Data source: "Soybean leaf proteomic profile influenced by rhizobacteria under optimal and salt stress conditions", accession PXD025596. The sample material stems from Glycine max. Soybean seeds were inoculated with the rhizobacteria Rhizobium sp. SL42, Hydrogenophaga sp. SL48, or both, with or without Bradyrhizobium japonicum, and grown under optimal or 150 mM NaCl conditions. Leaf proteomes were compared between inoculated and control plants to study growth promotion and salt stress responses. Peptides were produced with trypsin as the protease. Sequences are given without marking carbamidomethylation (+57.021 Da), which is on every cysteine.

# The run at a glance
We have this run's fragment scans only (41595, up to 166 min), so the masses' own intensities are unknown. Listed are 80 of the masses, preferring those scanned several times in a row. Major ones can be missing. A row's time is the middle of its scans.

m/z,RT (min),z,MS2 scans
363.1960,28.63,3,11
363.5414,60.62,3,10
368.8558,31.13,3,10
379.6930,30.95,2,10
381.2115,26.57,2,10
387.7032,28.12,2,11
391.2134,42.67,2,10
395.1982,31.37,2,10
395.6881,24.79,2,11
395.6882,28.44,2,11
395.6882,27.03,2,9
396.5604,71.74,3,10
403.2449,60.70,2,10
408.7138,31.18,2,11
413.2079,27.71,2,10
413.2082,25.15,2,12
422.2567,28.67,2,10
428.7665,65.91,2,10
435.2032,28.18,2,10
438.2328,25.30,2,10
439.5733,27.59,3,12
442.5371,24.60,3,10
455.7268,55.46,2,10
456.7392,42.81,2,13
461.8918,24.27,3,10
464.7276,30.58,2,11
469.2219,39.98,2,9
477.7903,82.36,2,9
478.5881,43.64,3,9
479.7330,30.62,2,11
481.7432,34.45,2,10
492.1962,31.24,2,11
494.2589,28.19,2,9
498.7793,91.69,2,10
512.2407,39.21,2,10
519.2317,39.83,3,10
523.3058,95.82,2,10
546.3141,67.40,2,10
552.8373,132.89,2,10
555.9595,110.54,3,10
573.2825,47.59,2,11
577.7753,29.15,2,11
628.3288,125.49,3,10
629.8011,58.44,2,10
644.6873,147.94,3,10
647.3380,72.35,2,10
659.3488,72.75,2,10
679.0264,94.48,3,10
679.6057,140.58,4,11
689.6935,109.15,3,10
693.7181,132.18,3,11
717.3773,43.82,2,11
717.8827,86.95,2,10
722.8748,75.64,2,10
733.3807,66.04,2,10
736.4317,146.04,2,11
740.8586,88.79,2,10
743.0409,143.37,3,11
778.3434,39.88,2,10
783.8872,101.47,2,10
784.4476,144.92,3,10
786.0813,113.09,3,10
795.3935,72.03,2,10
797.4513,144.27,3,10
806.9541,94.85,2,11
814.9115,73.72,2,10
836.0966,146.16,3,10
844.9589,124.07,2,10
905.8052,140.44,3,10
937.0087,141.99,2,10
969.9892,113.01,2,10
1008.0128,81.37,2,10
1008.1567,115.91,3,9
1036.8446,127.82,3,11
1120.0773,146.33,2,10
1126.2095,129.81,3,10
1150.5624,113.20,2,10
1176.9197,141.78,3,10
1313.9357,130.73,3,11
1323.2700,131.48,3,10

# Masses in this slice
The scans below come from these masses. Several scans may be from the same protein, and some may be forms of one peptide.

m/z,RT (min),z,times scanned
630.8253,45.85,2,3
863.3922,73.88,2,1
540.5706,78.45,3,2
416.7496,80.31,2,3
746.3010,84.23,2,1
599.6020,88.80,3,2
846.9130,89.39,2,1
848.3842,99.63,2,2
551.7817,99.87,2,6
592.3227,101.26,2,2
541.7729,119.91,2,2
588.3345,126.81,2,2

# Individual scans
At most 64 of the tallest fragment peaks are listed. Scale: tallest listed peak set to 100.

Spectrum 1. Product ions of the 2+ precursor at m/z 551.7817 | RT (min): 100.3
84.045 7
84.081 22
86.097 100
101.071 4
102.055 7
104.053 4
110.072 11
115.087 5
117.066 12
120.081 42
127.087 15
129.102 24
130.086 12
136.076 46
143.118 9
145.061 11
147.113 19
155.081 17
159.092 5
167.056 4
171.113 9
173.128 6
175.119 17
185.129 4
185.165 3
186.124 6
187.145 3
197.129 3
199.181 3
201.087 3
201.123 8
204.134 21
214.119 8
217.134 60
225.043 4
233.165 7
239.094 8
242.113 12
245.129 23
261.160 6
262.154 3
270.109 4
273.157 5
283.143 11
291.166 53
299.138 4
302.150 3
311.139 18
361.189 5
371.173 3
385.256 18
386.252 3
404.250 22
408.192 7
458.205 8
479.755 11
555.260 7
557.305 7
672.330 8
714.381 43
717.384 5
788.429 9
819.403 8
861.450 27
Top candidate: SGPFYFISGK (very high, 99%)
Protein: Phytocyanin domain-containing protein (GLYMA_13G275800, A0A368UHF1)
Fragment matches: Imm-K-NH3 at 84.081, Imm-L/I at 86.097, a2+ at 117.066, Imm-F at 120.081, internal GP-CO at 127.087, y1-H2O+ at 129.102, y1-NH3+ at 130.086, Imm-Y at 136.076, b2+ at 145.061, y1+ at 147.113, internal GP at 155.081, internal IS-CO at 173.128, y2-H2O+ at 186.124, internal IS at 201.123, y2+ at 204.134, a3+ at 214.119, internal PF-CO at 217.134, internal FI-CO at 233.165, b3+ at 242.113, internal PF at 245.129, internal FI at 261.160, y3-H2O+ at 273.157, internal FY-CO at 283.143, y3+ at 291.166, internal GPF at 302.150, internal FY at 311.139, b4-H2O+ at 371.173, y4+ at 404.250, internal PFY at 408.192, internal FYF at 458.205, y8++ at 479.755, internal PFYF at 555.260, y6+ at 714.381, y7+ at 861.450

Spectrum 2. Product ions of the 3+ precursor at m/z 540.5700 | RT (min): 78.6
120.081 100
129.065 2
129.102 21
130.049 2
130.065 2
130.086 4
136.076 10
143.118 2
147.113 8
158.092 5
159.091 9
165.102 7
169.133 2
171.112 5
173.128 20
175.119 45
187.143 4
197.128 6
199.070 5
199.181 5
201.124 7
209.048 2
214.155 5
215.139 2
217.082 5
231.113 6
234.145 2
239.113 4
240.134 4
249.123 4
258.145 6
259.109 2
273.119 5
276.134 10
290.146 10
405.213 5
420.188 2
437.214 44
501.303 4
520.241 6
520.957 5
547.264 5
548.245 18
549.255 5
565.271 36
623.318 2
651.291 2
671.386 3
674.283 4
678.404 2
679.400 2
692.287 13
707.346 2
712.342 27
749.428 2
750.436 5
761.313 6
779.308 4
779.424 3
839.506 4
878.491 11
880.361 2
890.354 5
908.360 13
Top candidate: KFEDGDSEFQFDR (very high, 98%)
Protein: Phytocyanin domain-containing protein (GLYMA_13G275800, A0A368UHF1)
Fragment matches: Imm-F at 120.081, y1-NH3+ at 158.092, y1+ at 175.119, internal SE-H2O at 199.070, internal SE at 217.082, y2-NH3+ at 273.119, internal FQ at 276.134, y2+ at 290.146, b3+ at 405.213, y3-NH3+ at 420.188, y3+ at 437.214, b4+ at 520.241, y4-H2O+ at 547.264, y4-NH3+ at 548.245, y4+ at 565.271, b6-H2O+ at 674.283, b6+ at 692.287, y5+ at 712.342, b7-H2O+ at 761.313, b8-H2O+ at 890.354, b8+ at 908.360

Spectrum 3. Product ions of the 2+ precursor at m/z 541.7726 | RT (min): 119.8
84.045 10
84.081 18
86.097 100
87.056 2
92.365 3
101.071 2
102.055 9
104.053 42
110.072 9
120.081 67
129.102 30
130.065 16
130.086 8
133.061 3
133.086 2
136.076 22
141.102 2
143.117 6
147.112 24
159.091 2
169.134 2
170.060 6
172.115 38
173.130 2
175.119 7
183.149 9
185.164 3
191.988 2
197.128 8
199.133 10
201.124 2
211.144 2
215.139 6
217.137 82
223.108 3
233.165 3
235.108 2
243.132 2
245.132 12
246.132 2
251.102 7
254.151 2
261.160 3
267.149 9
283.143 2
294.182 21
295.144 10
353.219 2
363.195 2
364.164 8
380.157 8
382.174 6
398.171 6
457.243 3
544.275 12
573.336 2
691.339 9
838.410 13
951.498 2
Top candidate: MLFFSYFK (very high, 99%)
Protein: Sm-like protein LSM2 (LOC102665888, C6SWL3)
Fragment matches: Imm-K-NH3 at 84.081, Imm-L/I at 86.097, Imm-M at 104.053, Imm-F at 120.081, y1-H2O+ at 129.102, y1-NH3+ at 130.086, Imm-Y at 136.076, y1+ at 147.112, a2+ at 217.137, internal SY-CO at 223.108, internal LF-CO at 233.165, internal FS at 235.108, b2+ at 245.132, internal SY at 251.102, internal LF at 261.160, internal FF-CO at 267.149, y2+ at 294.182, internal FF at 295.144, internal FFS-H2O at 364.164, internal FSY-H2O at 380.157, internal FFS at 382.174, internal FSY at 398.171, y3+ at 457.243, y4+ at 544.275, y5+ at 691.339, y6+ at 838.410, y7+ at 951.498

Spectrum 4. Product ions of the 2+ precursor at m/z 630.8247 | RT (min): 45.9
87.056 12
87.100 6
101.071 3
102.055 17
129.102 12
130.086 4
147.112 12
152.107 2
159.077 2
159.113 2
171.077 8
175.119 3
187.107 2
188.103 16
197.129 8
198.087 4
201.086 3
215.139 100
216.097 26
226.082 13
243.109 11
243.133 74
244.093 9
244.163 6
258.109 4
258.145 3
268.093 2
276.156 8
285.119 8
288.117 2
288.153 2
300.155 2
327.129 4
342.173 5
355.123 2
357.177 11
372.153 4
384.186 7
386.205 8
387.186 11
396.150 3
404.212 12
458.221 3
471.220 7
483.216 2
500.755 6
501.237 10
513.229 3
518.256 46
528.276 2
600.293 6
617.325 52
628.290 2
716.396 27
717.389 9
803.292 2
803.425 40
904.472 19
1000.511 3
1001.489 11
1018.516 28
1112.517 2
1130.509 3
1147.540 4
Top candidate: LENTSVVNQEK (very high, 99%)
Protein: Sm-like protein LSM2 (LOC102665888, C6SWL3)
Fragment matches: Imm-N at 87.056, Imm-Q at 101.071, Imm-E at 102.055, y1-H2O+ at 129.102, y1-NH3+ at 130.086, y1+ at 147.112, internal SV-CO at 159.113, internal SV at 187.107, internal NT-CO at 188.103, internal NT-H2O at 198.087, a2+ at 215.139, internal NT at 216.097, internal EN-H2O at 226.082, internal NQ at 243.109, b2+ at 243.133, internal EN at 244.093, internal QE at 258.109, y2-H2O+ at 258.145, y2+ at 276.156, internal TSV at 288.153, b3+ at 357.177, internal NQE at 372.153, y3-H2O+ at 386.205, y3-NH3+ at 387.186, y3+ at 404.212, b4+ at 458.221, internal VNQE at 471.220, y9-H2O++ at 500.755, y4-NH3+ at 501.237, y4+ at 518.256, y5-NH3+ at 600.293, y5+ at 617.325, y6+ at 716.396, y7+ at 803.425, y8+ at 904.472, y9-H2O+ at 1000.511, y9-NH3+ at 1001.489, y9+ at 1018.516

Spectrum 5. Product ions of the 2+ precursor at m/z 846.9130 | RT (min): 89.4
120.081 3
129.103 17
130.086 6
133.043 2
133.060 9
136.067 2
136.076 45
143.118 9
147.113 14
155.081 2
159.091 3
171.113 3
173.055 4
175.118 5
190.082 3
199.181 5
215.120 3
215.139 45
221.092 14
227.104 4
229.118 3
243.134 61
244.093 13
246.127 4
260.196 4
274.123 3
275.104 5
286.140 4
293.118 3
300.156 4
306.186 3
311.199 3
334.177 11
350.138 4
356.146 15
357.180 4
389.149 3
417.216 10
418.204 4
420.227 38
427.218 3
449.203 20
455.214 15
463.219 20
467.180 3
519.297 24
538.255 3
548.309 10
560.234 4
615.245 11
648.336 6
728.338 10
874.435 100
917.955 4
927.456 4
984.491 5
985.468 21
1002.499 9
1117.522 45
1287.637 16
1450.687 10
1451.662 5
Top candidate: LEYGIDQPEEVCIK (very high, 99%)
Protein: NAD(P)H-quinone oxidoreductase subunit J, chloroplastic (ndhJ, P31174)
Fragment matches: y1-H2O+ at 129.103, y1-NH3+ at 130.086, Imm-C(cam) at 133.043, Imm-Y at 136.076, internal GI-CO at 143.118, y1+ at 147.113, internal GI at 171.113, a2+ at 215.139, internal YG at 221.092, internal PE at 227.104, internal ID at 229.118, b2+ at 243.134, internal DQ at 244.093, internal CI-CO at 246.127, y2+ at 260.196, internal CI at 274.123, internal GID at 286.140, internal YGI at 334.177, internal PEE at 356.146, internal IDQ at 357.180, internal EVC at 389.149, y3+ at 420.227, internal YGID at 449.203, internal PEEV at 455.214, b4+ at 463.219, y4+ at 519.297, internal PEEVC at 615.245, y5+ at 648.336, y7+ at 874.435, y8-H2O+ at 984.491, y8-NH3+ at 985.468, y8+ at 1002.499, y9+ at 1117.522, y11+ at 1287.637, y12+ at 1450.687

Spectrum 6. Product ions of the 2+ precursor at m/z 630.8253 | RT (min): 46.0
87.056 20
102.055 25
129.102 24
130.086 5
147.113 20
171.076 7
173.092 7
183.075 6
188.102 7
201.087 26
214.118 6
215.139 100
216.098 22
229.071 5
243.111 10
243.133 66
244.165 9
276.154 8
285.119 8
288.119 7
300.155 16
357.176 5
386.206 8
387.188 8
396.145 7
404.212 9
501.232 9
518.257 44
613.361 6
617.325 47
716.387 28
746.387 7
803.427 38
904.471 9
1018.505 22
The same precursor as scan 4 and at about the same time. Shared peaks include scan 4's y2+, y3+, y4+, y5+, y6+, y7+, y8+ and y9+.
Top candidate: LENTSVVNQEK (very high, 99%)
Protein: Sm-like protein LSM2 (LOC102665888, C6SWL3)
Fragment matches: Imm-N at 87.056, Imm-E at 102.055, y1-H2O+ at 129.102, y1-NH3+ at 130.086, y1+ at 147.113, internal NT-CO at 188.102, internal VN at 214.118, a2+ at 215.139, internal NT at 216.098, internal NQ at 243.111, b2+ at 243.133, y2+ at 276.154, y5-H2O++ at 300.155, b3+ at 357.176, y3-H2O+ at 386.206, y3-NH3+ at 387.188, y3+ at 404.212, y4-NH3+ at 501.232, y4+ at 518.257, y5+ at 617.325, y6+ at 716.387, y7+ at 803.427, y8+ at 904.471, y9+ at 1018.505

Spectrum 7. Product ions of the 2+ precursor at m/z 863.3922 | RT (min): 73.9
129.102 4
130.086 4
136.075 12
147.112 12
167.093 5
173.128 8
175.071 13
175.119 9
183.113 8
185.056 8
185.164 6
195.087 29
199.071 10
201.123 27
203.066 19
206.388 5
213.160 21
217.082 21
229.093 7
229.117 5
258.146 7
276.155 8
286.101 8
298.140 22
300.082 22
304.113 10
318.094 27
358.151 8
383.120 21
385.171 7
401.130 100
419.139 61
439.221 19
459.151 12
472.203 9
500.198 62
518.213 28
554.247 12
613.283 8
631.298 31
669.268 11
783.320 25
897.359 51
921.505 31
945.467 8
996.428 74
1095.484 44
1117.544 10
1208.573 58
Top candidate: DSDTVLVVNNDDYEK (very high, 99%)
Protein: Phytocyanin domain-containing protein (GLYMA_13G275800, A0A368UHF1)
Fragment matches: y1-H2O+ at 129.102, y1-NH3+ at 130.086, Imm-Y at 136.075, y1+ at 147.112, internal TV-CO at 173.128, a2+ at 175.071, internal TV-H2O at 183.113, b2-H2O+ at 185.056, internal VL-CO at 185.164, internal DT-H2O at 199.071, internal TV at 201.123, b2+ at 203.066, internal VL at 213.160, internal DT at 217.082, internal NN at 229.093, y2-H2O+ at 258.146, y2+ at 276.155, internal SDT-H2O at 286.101, b3-H2O+ at 300.082, internal SDT at 304.113, b3+ at 318.094, b4-H2O+ at 401.130, b4+ at 419.139, y3+ at 439.221, internal NNDD at 459.151, b5-H2O+ at 500.198, b5+ at 518.213, y4+ at 554.247, b6-H2O+ at 613.283, b6+ at 631.298, y5+ at 669.268, y6+ at 783.320, y7+ at 897.359, y8+ at 996.428, y9+ at 1095.484, y10+ at 1208.573

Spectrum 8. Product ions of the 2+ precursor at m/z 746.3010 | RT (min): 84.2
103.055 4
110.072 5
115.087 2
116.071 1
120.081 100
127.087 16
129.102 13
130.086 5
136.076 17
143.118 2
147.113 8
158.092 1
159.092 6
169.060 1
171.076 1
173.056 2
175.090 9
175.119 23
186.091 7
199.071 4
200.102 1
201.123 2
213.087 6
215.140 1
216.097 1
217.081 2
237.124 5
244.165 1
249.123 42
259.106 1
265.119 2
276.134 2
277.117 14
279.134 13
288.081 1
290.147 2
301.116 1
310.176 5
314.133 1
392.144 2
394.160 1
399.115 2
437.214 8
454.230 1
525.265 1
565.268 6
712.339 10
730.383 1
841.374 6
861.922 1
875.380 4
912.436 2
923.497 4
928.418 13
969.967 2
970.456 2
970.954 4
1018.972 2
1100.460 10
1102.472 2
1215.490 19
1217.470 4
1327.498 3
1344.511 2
Against scan 2, this peptide measures about 128.10 Da lighter. Recurring here: that scan's y1+, y2+, y3+, y4+ and y5+. Moved by the same mass: scan 2's b3+ to 277.117 (b2+ here), b4+ to 392.144 (b3+ here).
Top candidate: FEDGDSEFQFDR (high, 90%)
Protein: Phytocyanin domain-containing protein (GLYMA_13G275800, A0A368UHF1)
Fragment matches: Imm-F at 120.081, y1-NH3+ at 158.092, internal DG at 173.056, y1+ at 175.119, internal SE-H2O at 199.071, internal SE at 217.081, a2+ at 249.123, b2-H2O+ at 259.106, internal FQ at 276.134, b2+ at 277.117, internal DGD at 288.081, y2+ at 290.147, b3+ at 392.144, y3+ at 437.214, y4+ at 565.268, y5+ at 712.339, y6+ at 841.374, y7+ at 928.418, y9+ at 1100.460, y10+ at 1215.490, y11-NH3+ at 1327.498, y11+ at 1344.511

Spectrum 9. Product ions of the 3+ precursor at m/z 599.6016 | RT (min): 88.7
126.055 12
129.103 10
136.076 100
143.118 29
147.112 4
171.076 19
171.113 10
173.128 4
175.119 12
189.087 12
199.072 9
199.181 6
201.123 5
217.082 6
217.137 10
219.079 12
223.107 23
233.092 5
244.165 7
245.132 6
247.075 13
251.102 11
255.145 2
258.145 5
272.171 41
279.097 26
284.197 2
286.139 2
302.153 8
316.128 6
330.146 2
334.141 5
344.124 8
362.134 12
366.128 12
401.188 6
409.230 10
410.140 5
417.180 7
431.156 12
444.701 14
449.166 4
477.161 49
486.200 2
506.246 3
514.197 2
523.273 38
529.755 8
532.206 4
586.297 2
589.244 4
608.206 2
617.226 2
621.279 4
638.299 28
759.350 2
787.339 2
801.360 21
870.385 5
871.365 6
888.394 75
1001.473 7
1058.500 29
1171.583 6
Top candidate: ESYDMLGISYDNHPR (very high, 99%)
Protein: NAD(P)H-quinone oxidoreductase subunit J, chloroplastic (ndhJ, P31174)
Fragment matches: Imm-Y at 136.076, internal LG-CO at 143.118, internal LG at 171.113, internal IS-CO at 173.128, y1+ at 175.119, a2+ at 189.087, b2-H2O+ at 199.072, internal IS at 201.123, b2+ at 217.082, internal ML-CO at 217.137, internal DM-CO at 219.079, internal SY-CO at 223.107, internal SY-H2O at 233.092, internal ML at 245.132, internal DM at 247.075, internal SY at 251.102, y2-NH3+ at 255.145, internal GIS at 258.145, y2+ at 272.171, internal YD at 279.097, internal LGI at 284.197, internal MLG at 302.153, b3-H2O+ at 362.134, internal SYD at 366.128, y6++ at 401.188, y3+ at 409.230, internal YDM at 410.140, internal DMLG at 417.180, y7++ at 444.701, b4-H2O+ at 477.161, y4-NH3+ at 506.246, y4+ at 523.273, y9++ at 529.755, y10++ at 586.297, b5-H2O+ at 608.206, y5-NH3+ at 621.279, y5+ at 638.299, y6+ at 801.360, y7-H2O+ at 870.385, y7-NH3+ at 871.365, y7+ at 888.394, y8+ at 1001.473, y9+ at 1058.500, y10+ at 1171.583

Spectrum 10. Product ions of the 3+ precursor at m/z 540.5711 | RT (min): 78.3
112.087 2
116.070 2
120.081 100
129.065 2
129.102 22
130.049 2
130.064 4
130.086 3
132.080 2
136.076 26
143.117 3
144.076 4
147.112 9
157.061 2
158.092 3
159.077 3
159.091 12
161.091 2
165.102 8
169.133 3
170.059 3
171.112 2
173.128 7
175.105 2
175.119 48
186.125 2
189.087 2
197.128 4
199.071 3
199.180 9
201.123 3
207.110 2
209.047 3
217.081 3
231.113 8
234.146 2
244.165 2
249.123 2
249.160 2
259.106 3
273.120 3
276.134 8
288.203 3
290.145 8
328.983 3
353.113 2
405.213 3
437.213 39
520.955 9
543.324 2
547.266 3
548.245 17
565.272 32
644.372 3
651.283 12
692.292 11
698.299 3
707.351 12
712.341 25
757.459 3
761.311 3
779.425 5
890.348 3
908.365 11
The same precursor as scan 2 and at about the same time. Shared peaks include scan 2's b3+, b6+, b8+, y1+, y2+, y3+, y4+ and y5+.
Top candidate: KFEDGDSEFQFDR (very high, 99%)
Protein: Phytocyanin domain-containing protein (GLYMA_13G275800, A0A368UHF1)
Fragment matches: Imm-R-NH3 at 112.087, Imm-F at 120.081, y1-NH3+ at 158.092, y1+ at 175.119, internal SE-CO at 189.087, internal SE-H2O at 199.071, internal SE at 217.081, y2-NH3+ at 273.120, internal FQ at 276.134, y2+ at 290.145, b3+ at 405.213, y3+ at 437.213, y4-H2O+ at 547.266, y4-NH3+ at 548.245, y4+ at 565.272, b6+ at 692.292, y5+ at 712.341, b7-H2O+ at 761.311, b8-H2O+ at 890.348, b8+ at 908.365

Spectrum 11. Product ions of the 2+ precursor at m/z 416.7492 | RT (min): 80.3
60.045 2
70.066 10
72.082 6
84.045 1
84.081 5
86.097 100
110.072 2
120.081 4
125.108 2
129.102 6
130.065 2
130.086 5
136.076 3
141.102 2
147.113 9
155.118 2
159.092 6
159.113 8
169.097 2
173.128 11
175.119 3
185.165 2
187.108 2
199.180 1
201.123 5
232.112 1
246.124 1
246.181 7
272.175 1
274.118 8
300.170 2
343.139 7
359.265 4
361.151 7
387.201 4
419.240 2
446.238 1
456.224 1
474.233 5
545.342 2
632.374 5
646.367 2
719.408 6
Top candidate: LSSWLVK (high, 95%)
Protein: NAD(P)H-quinone oxidoreductase subunit J, chloroplastic (ndhJ, P31174)
Fragment matches: Imm-S at 60.045, Imm-V at 72.082, Imm-K-NH3 at 84.081, Imm-L/I at 86.097, y1-H2O+ at 129.102, y1-NH3+ at 130.086, y1+ at 147.113, Imm-W at 159.092, a2+ at 173.128, b2+ at 201.123, internal SW-CO at 246.124, y2+ at 246.181, internal WL-CO at 272.175, internal SW at 274.118, internal WL at 300.170, internal SSW-H2O at 343.139, y3+ at 359.265, internal SSW at 361.151, internal SWL at 387.201, a4+ at 446.238, b4-H2O+ at 456.224, b4+ at 474.233, y4+ at 545.342, y5+ at 632.374, y6+ at 719.408

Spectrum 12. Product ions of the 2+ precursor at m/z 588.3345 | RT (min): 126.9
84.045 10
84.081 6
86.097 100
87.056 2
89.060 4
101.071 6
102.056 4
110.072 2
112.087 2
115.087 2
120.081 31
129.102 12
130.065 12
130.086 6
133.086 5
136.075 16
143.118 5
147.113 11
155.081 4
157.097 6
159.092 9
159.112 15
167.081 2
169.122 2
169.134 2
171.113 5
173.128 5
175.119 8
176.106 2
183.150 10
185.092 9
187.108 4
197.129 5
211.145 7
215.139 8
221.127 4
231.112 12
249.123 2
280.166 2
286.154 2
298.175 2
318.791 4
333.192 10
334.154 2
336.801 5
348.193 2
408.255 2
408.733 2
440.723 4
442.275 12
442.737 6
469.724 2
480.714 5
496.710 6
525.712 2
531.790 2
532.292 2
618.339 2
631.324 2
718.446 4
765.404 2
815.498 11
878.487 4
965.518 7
Top candidate: IPSIFWVWK (very high, 99%)
Protein: NAD(P)H-quinone oxidoreductase subunit J, chloroplastic (ndhJ, P31174)
Fragment matches: Imm-K-NH3 at 84.081, Imm-L/I at 86.097, Imm-F at 120.081, y1-H2O+ at 129.102, y1-NH3+ at 130.086, y1+ at 147.113, internal PS-CO at 157.097, Imm-W at 159.092, internal PS-H2O at 167.081, a2+ at 183.150, internal PS at 185.092, b2+ at 211.145, b3-H2O+ at 280.166, internal WV at 286.154, b3+ at 298.175, y2+ at 333.192, internal FW at 334.154, internal SIF at 348.193, y8++ at 531.790, y8++ M+1 at 532.292, y4+ at 618.339, internal PSIFW at 631.324, y5+ at 765.404, y6+ at 878.487, y7+ at 965.518

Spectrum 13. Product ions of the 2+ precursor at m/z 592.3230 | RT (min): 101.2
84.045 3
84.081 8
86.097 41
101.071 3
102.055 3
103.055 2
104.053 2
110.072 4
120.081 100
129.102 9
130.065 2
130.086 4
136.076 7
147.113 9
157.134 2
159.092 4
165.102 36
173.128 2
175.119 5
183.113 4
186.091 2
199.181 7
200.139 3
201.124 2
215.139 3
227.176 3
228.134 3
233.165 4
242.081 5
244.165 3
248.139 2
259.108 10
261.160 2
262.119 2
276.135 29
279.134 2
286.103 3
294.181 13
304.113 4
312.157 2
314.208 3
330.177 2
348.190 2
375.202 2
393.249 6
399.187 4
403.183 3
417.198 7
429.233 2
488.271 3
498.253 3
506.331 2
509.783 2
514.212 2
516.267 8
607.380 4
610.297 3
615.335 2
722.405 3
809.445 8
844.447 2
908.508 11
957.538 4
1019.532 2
Top candidate: FQVSDTLVFK (very high, 99%)
Protein: Phytocyanin domain-containing protein (GLYMA_13G275800, A0A368UHF1)
Fragment matches: Imm-Q-NH3 at 84.045, Imm-K-NH3 at 84.081, Imm-L/I at 86.097, Imm-Q at 101.071, Imm-F at 120.081, y1-H2O+ at 129.102, y1-NH3+ at 130.086, y1+ at 147.113, internal QV-CO at 200.139, internal TL at 215.139, internal QV at 228.134, a2+ at 248.139, b2-NH3+ at 259.108, b2+ at 276.135, internal SDT-H2O at 286.103, y2+ at 294.181, internal SDT at 304.113, internal TLV at 314.208, b3+ at 375.202, y3+ at 393.249, internal VSDT at 403.183, internal SDTL at 417.198, internal DTLV at 429.233, y4+ at 506.331, y9-H2O++ at 509.783, y5+ at 607.380, y6+ at 722.405, y7+ at 809.445, y8+ at 908.508, b9-H2O+ at 1019.532

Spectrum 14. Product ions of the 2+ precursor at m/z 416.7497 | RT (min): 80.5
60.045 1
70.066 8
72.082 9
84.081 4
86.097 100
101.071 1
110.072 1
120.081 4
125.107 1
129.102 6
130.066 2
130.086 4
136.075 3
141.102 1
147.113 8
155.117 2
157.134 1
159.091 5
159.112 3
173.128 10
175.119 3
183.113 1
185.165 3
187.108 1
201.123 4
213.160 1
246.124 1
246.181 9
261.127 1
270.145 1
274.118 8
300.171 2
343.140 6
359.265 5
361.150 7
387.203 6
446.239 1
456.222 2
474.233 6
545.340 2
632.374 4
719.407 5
Same precursor as scan 11 and at about the same time. Shared peaks include scan 11's b2+, b4+, y1+, y2+, y3+, y4+, y5+ and y6+.
Top candidate: LSSWLVK (very high, 98%)
Protein: NAD(P)H-quinone oxidoreductase subunit J, chloroplastic (ndhJ, P31174)
Fragment matches: Imm-S at 60.045, Imm-V at 72.082, Imm-K-NH3 at 84.081, Imm-L/I at 86.097, y1-H2O+ at 129.102, y1-NH3+ at 130.086, y1+ at 147.113, Imm-W at 159.091, a2+ at 173.128, b2-H2O+ at 183.113, internal LV-CO at 185.165, b2+ at 201.123, internal LV at 213.160, internal SW-CO at 246.124, y2+ at 246.181, b3-H2O+ at 270.145, internal SW at 274.118, internal WL at 300.171, internal SSW-H2O at 343.140, y3+ at 359.265, internal SSW at 361.150, internal SWL at 387.203, a4+ at 446.239, b4-H2O+ at 456.222, b4+ at 474.233, y4+ at 545.340, y5+ at 632.374, y6+ at 719.407

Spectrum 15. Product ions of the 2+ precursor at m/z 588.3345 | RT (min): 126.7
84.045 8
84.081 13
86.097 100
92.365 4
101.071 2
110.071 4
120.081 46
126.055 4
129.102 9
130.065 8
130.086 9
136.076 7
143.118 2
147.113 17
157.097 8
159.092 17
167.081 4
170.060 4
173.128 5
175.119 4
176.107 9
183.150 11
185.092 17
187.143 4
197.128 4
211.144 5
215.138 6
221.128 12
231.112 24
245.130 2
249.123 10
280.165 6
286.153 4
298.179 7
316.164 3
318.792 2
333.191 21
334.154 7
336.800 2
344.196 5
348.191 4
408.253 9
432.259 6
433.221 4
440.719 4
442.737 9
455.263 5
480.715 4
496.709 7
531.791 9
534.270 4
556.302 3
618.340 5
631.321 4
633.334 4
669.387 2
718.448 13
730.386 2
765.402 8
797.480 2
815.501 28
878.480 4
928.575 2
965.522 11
The same precursor as scan 12 and at about the same time. Shared peaks include scan 12's b2+, b3+, y1+, y2+, y4+, y5+, y7+ and y8++.
Top candidate: IPSIFWVWK (very high, 99%)
Protein: NAD(P)H-quinone oxidoreductase subunit J, chloroplastic (ndhJ, P31174)
Fragment matches: Imm-K-NH3 at 84.081, Imm-L/I at 86.097, Imm-F at 120.081, y1-H2O+ at 129.102, y1-NH3+ at 130.086, y1+ at 147.113, internal PS-CO at 157.097, Imm-W at 159.092, internal PS-H2O at 167.081, a2+ at 183.150, internal PS at 185.092, b2+ at 211.144, b3-H2O+ at 280.165, internal WV at 286.153, b3+ at 298.179, y2-NH3+ at 316.164, y2+ at 333.191, internal FW at 334.154, internal SIF at 348.191, y3+ at 432.259, internal FWV at 433.221, y8++ at 531.791, internal SIFW at 534.270, y4+ at 618.340, internal PSIFW at 631.321, internal PSIFWV at 730.386, y5+ at 765.402, y7+ at 965.522

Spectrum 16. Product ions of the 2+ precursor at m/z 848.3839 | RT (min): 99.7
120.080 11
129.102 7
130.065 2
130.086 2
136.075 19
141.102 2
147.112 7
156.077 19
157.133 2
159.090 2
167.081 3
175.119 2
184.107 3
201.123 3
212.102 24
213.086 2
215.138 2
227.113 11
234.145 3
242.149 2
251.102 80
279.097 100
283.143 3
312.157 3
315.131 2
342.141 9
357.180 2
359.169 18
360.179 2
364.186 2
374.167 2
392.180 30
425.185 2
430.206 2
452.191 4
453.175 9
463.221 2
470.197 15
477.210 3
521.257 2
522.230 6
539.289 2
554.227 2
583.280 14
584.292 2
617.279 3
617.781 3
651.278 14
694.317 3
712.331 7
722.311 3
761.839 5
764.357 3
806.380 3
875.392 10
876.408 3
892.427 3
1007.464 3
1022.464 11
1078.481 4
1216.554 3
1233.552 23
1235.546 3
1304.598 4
Top candidate: DYIAPNFYEIQDAH (very high, 99%)
Protein: NAD(P)H-quinone oxidoreductase subunit J, chloroplastic (ndhJ, P31174)
Fragment matches: Imm-F at 120.080, Imm-Y at 136.075, y1+ at 156.077, internal PN-CO at 184.107, internal PN at 212.102, y2+ at 227.113, internal IQ at 242.149, a2+ at 251.102, b2+ at 279.097, internal QDA at 315.131, y3+ at 342.141, internal PNF at 359.169, a3+ at 364.186, b3-H2O+ at 374.167, b3+ at 392.180, internal NFY at 425.185, internal APNF at 430.206, y4-H2O+ at 452.191, y4-NH3+ at 453.175, b4+ at 463.221, y4+ at 470.197, internal PNFY at 522.230, internal NFYE at 554.227, y5+ at 583.280, y10++ at 617.279, y10++ M+1 at 617.781, internal PNFYE at 651.278, y6-H2O+ at 694.317, y6+ at 712.331, internal PNFYEI at 764.357, y7+ at 875.392, y8+ at 1022.464, y10+ at 1233.552, y11+ at 1304.598

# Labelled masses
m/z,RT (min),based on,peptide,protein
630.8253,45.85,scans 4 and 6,LENTSVVNQEK,Sm-like protein LSM2 (C6SWL3)
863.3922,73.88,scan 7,DSDTVLVVNNDDYEK,Phytocyanin domain-containing protein (A0A368UHF1)
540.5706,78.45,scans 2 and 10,KFEDGDSEFQFDR,Phytocyanin domain-containing protein (A0A368UHF1)
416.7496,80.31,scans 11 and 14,LSSWLVK,ndhJ
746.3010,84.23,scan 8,FEDGDSEFQFDR,Phytocyanin domain-containing protein (A0A368UHF1)
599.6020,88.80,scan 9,ESYDMLGISYDNHPR,ndhJ
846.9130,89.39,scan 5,LEYGIDQPEEVCIK,ndhJ
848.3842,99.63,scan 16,DYIAPNFYEIQDAH,ndhJ
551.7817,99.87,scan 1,SGPFYFISGK,Phytocyanin domain-containing protein (A0A368UHF1)
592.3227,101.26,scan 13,FQVSDTLVFK,Phytocyanin domain-containing protein (A0A368UHF1)
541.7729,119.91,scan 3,MLFFSYFK,Sm-like protein LSM2 (C6SWL3)
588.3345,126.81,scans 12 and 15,IPSIFWVWK,ndhJ

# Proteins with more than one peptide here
- Scans 1, 2, 7, 8, 10 and 13: 5 peptides of Phytocyanin domain-containing protein (GLYMA_13G275800, A0A368UHF1). These scans cover residues 50-59, 63-77 and 86-108 of its 518 residues.
- Scans 3, 4 and 6: 2 peptides of Sm-like protein LSM2 (LOC102665888, C6SWL3). These scans cover residues 1-8 and 40-50 of its 93 residues.
- Scans 5, 9, 11, 12, 14, 15 and 16: 5 peptides of NAD(P)H-quinone oxidoreductase subunit J, chloroplastic (ndhJ, P31174). These scans cover residues 5-11, 74-87, 97-105, 113-127 and 145-158 of its 158 residues.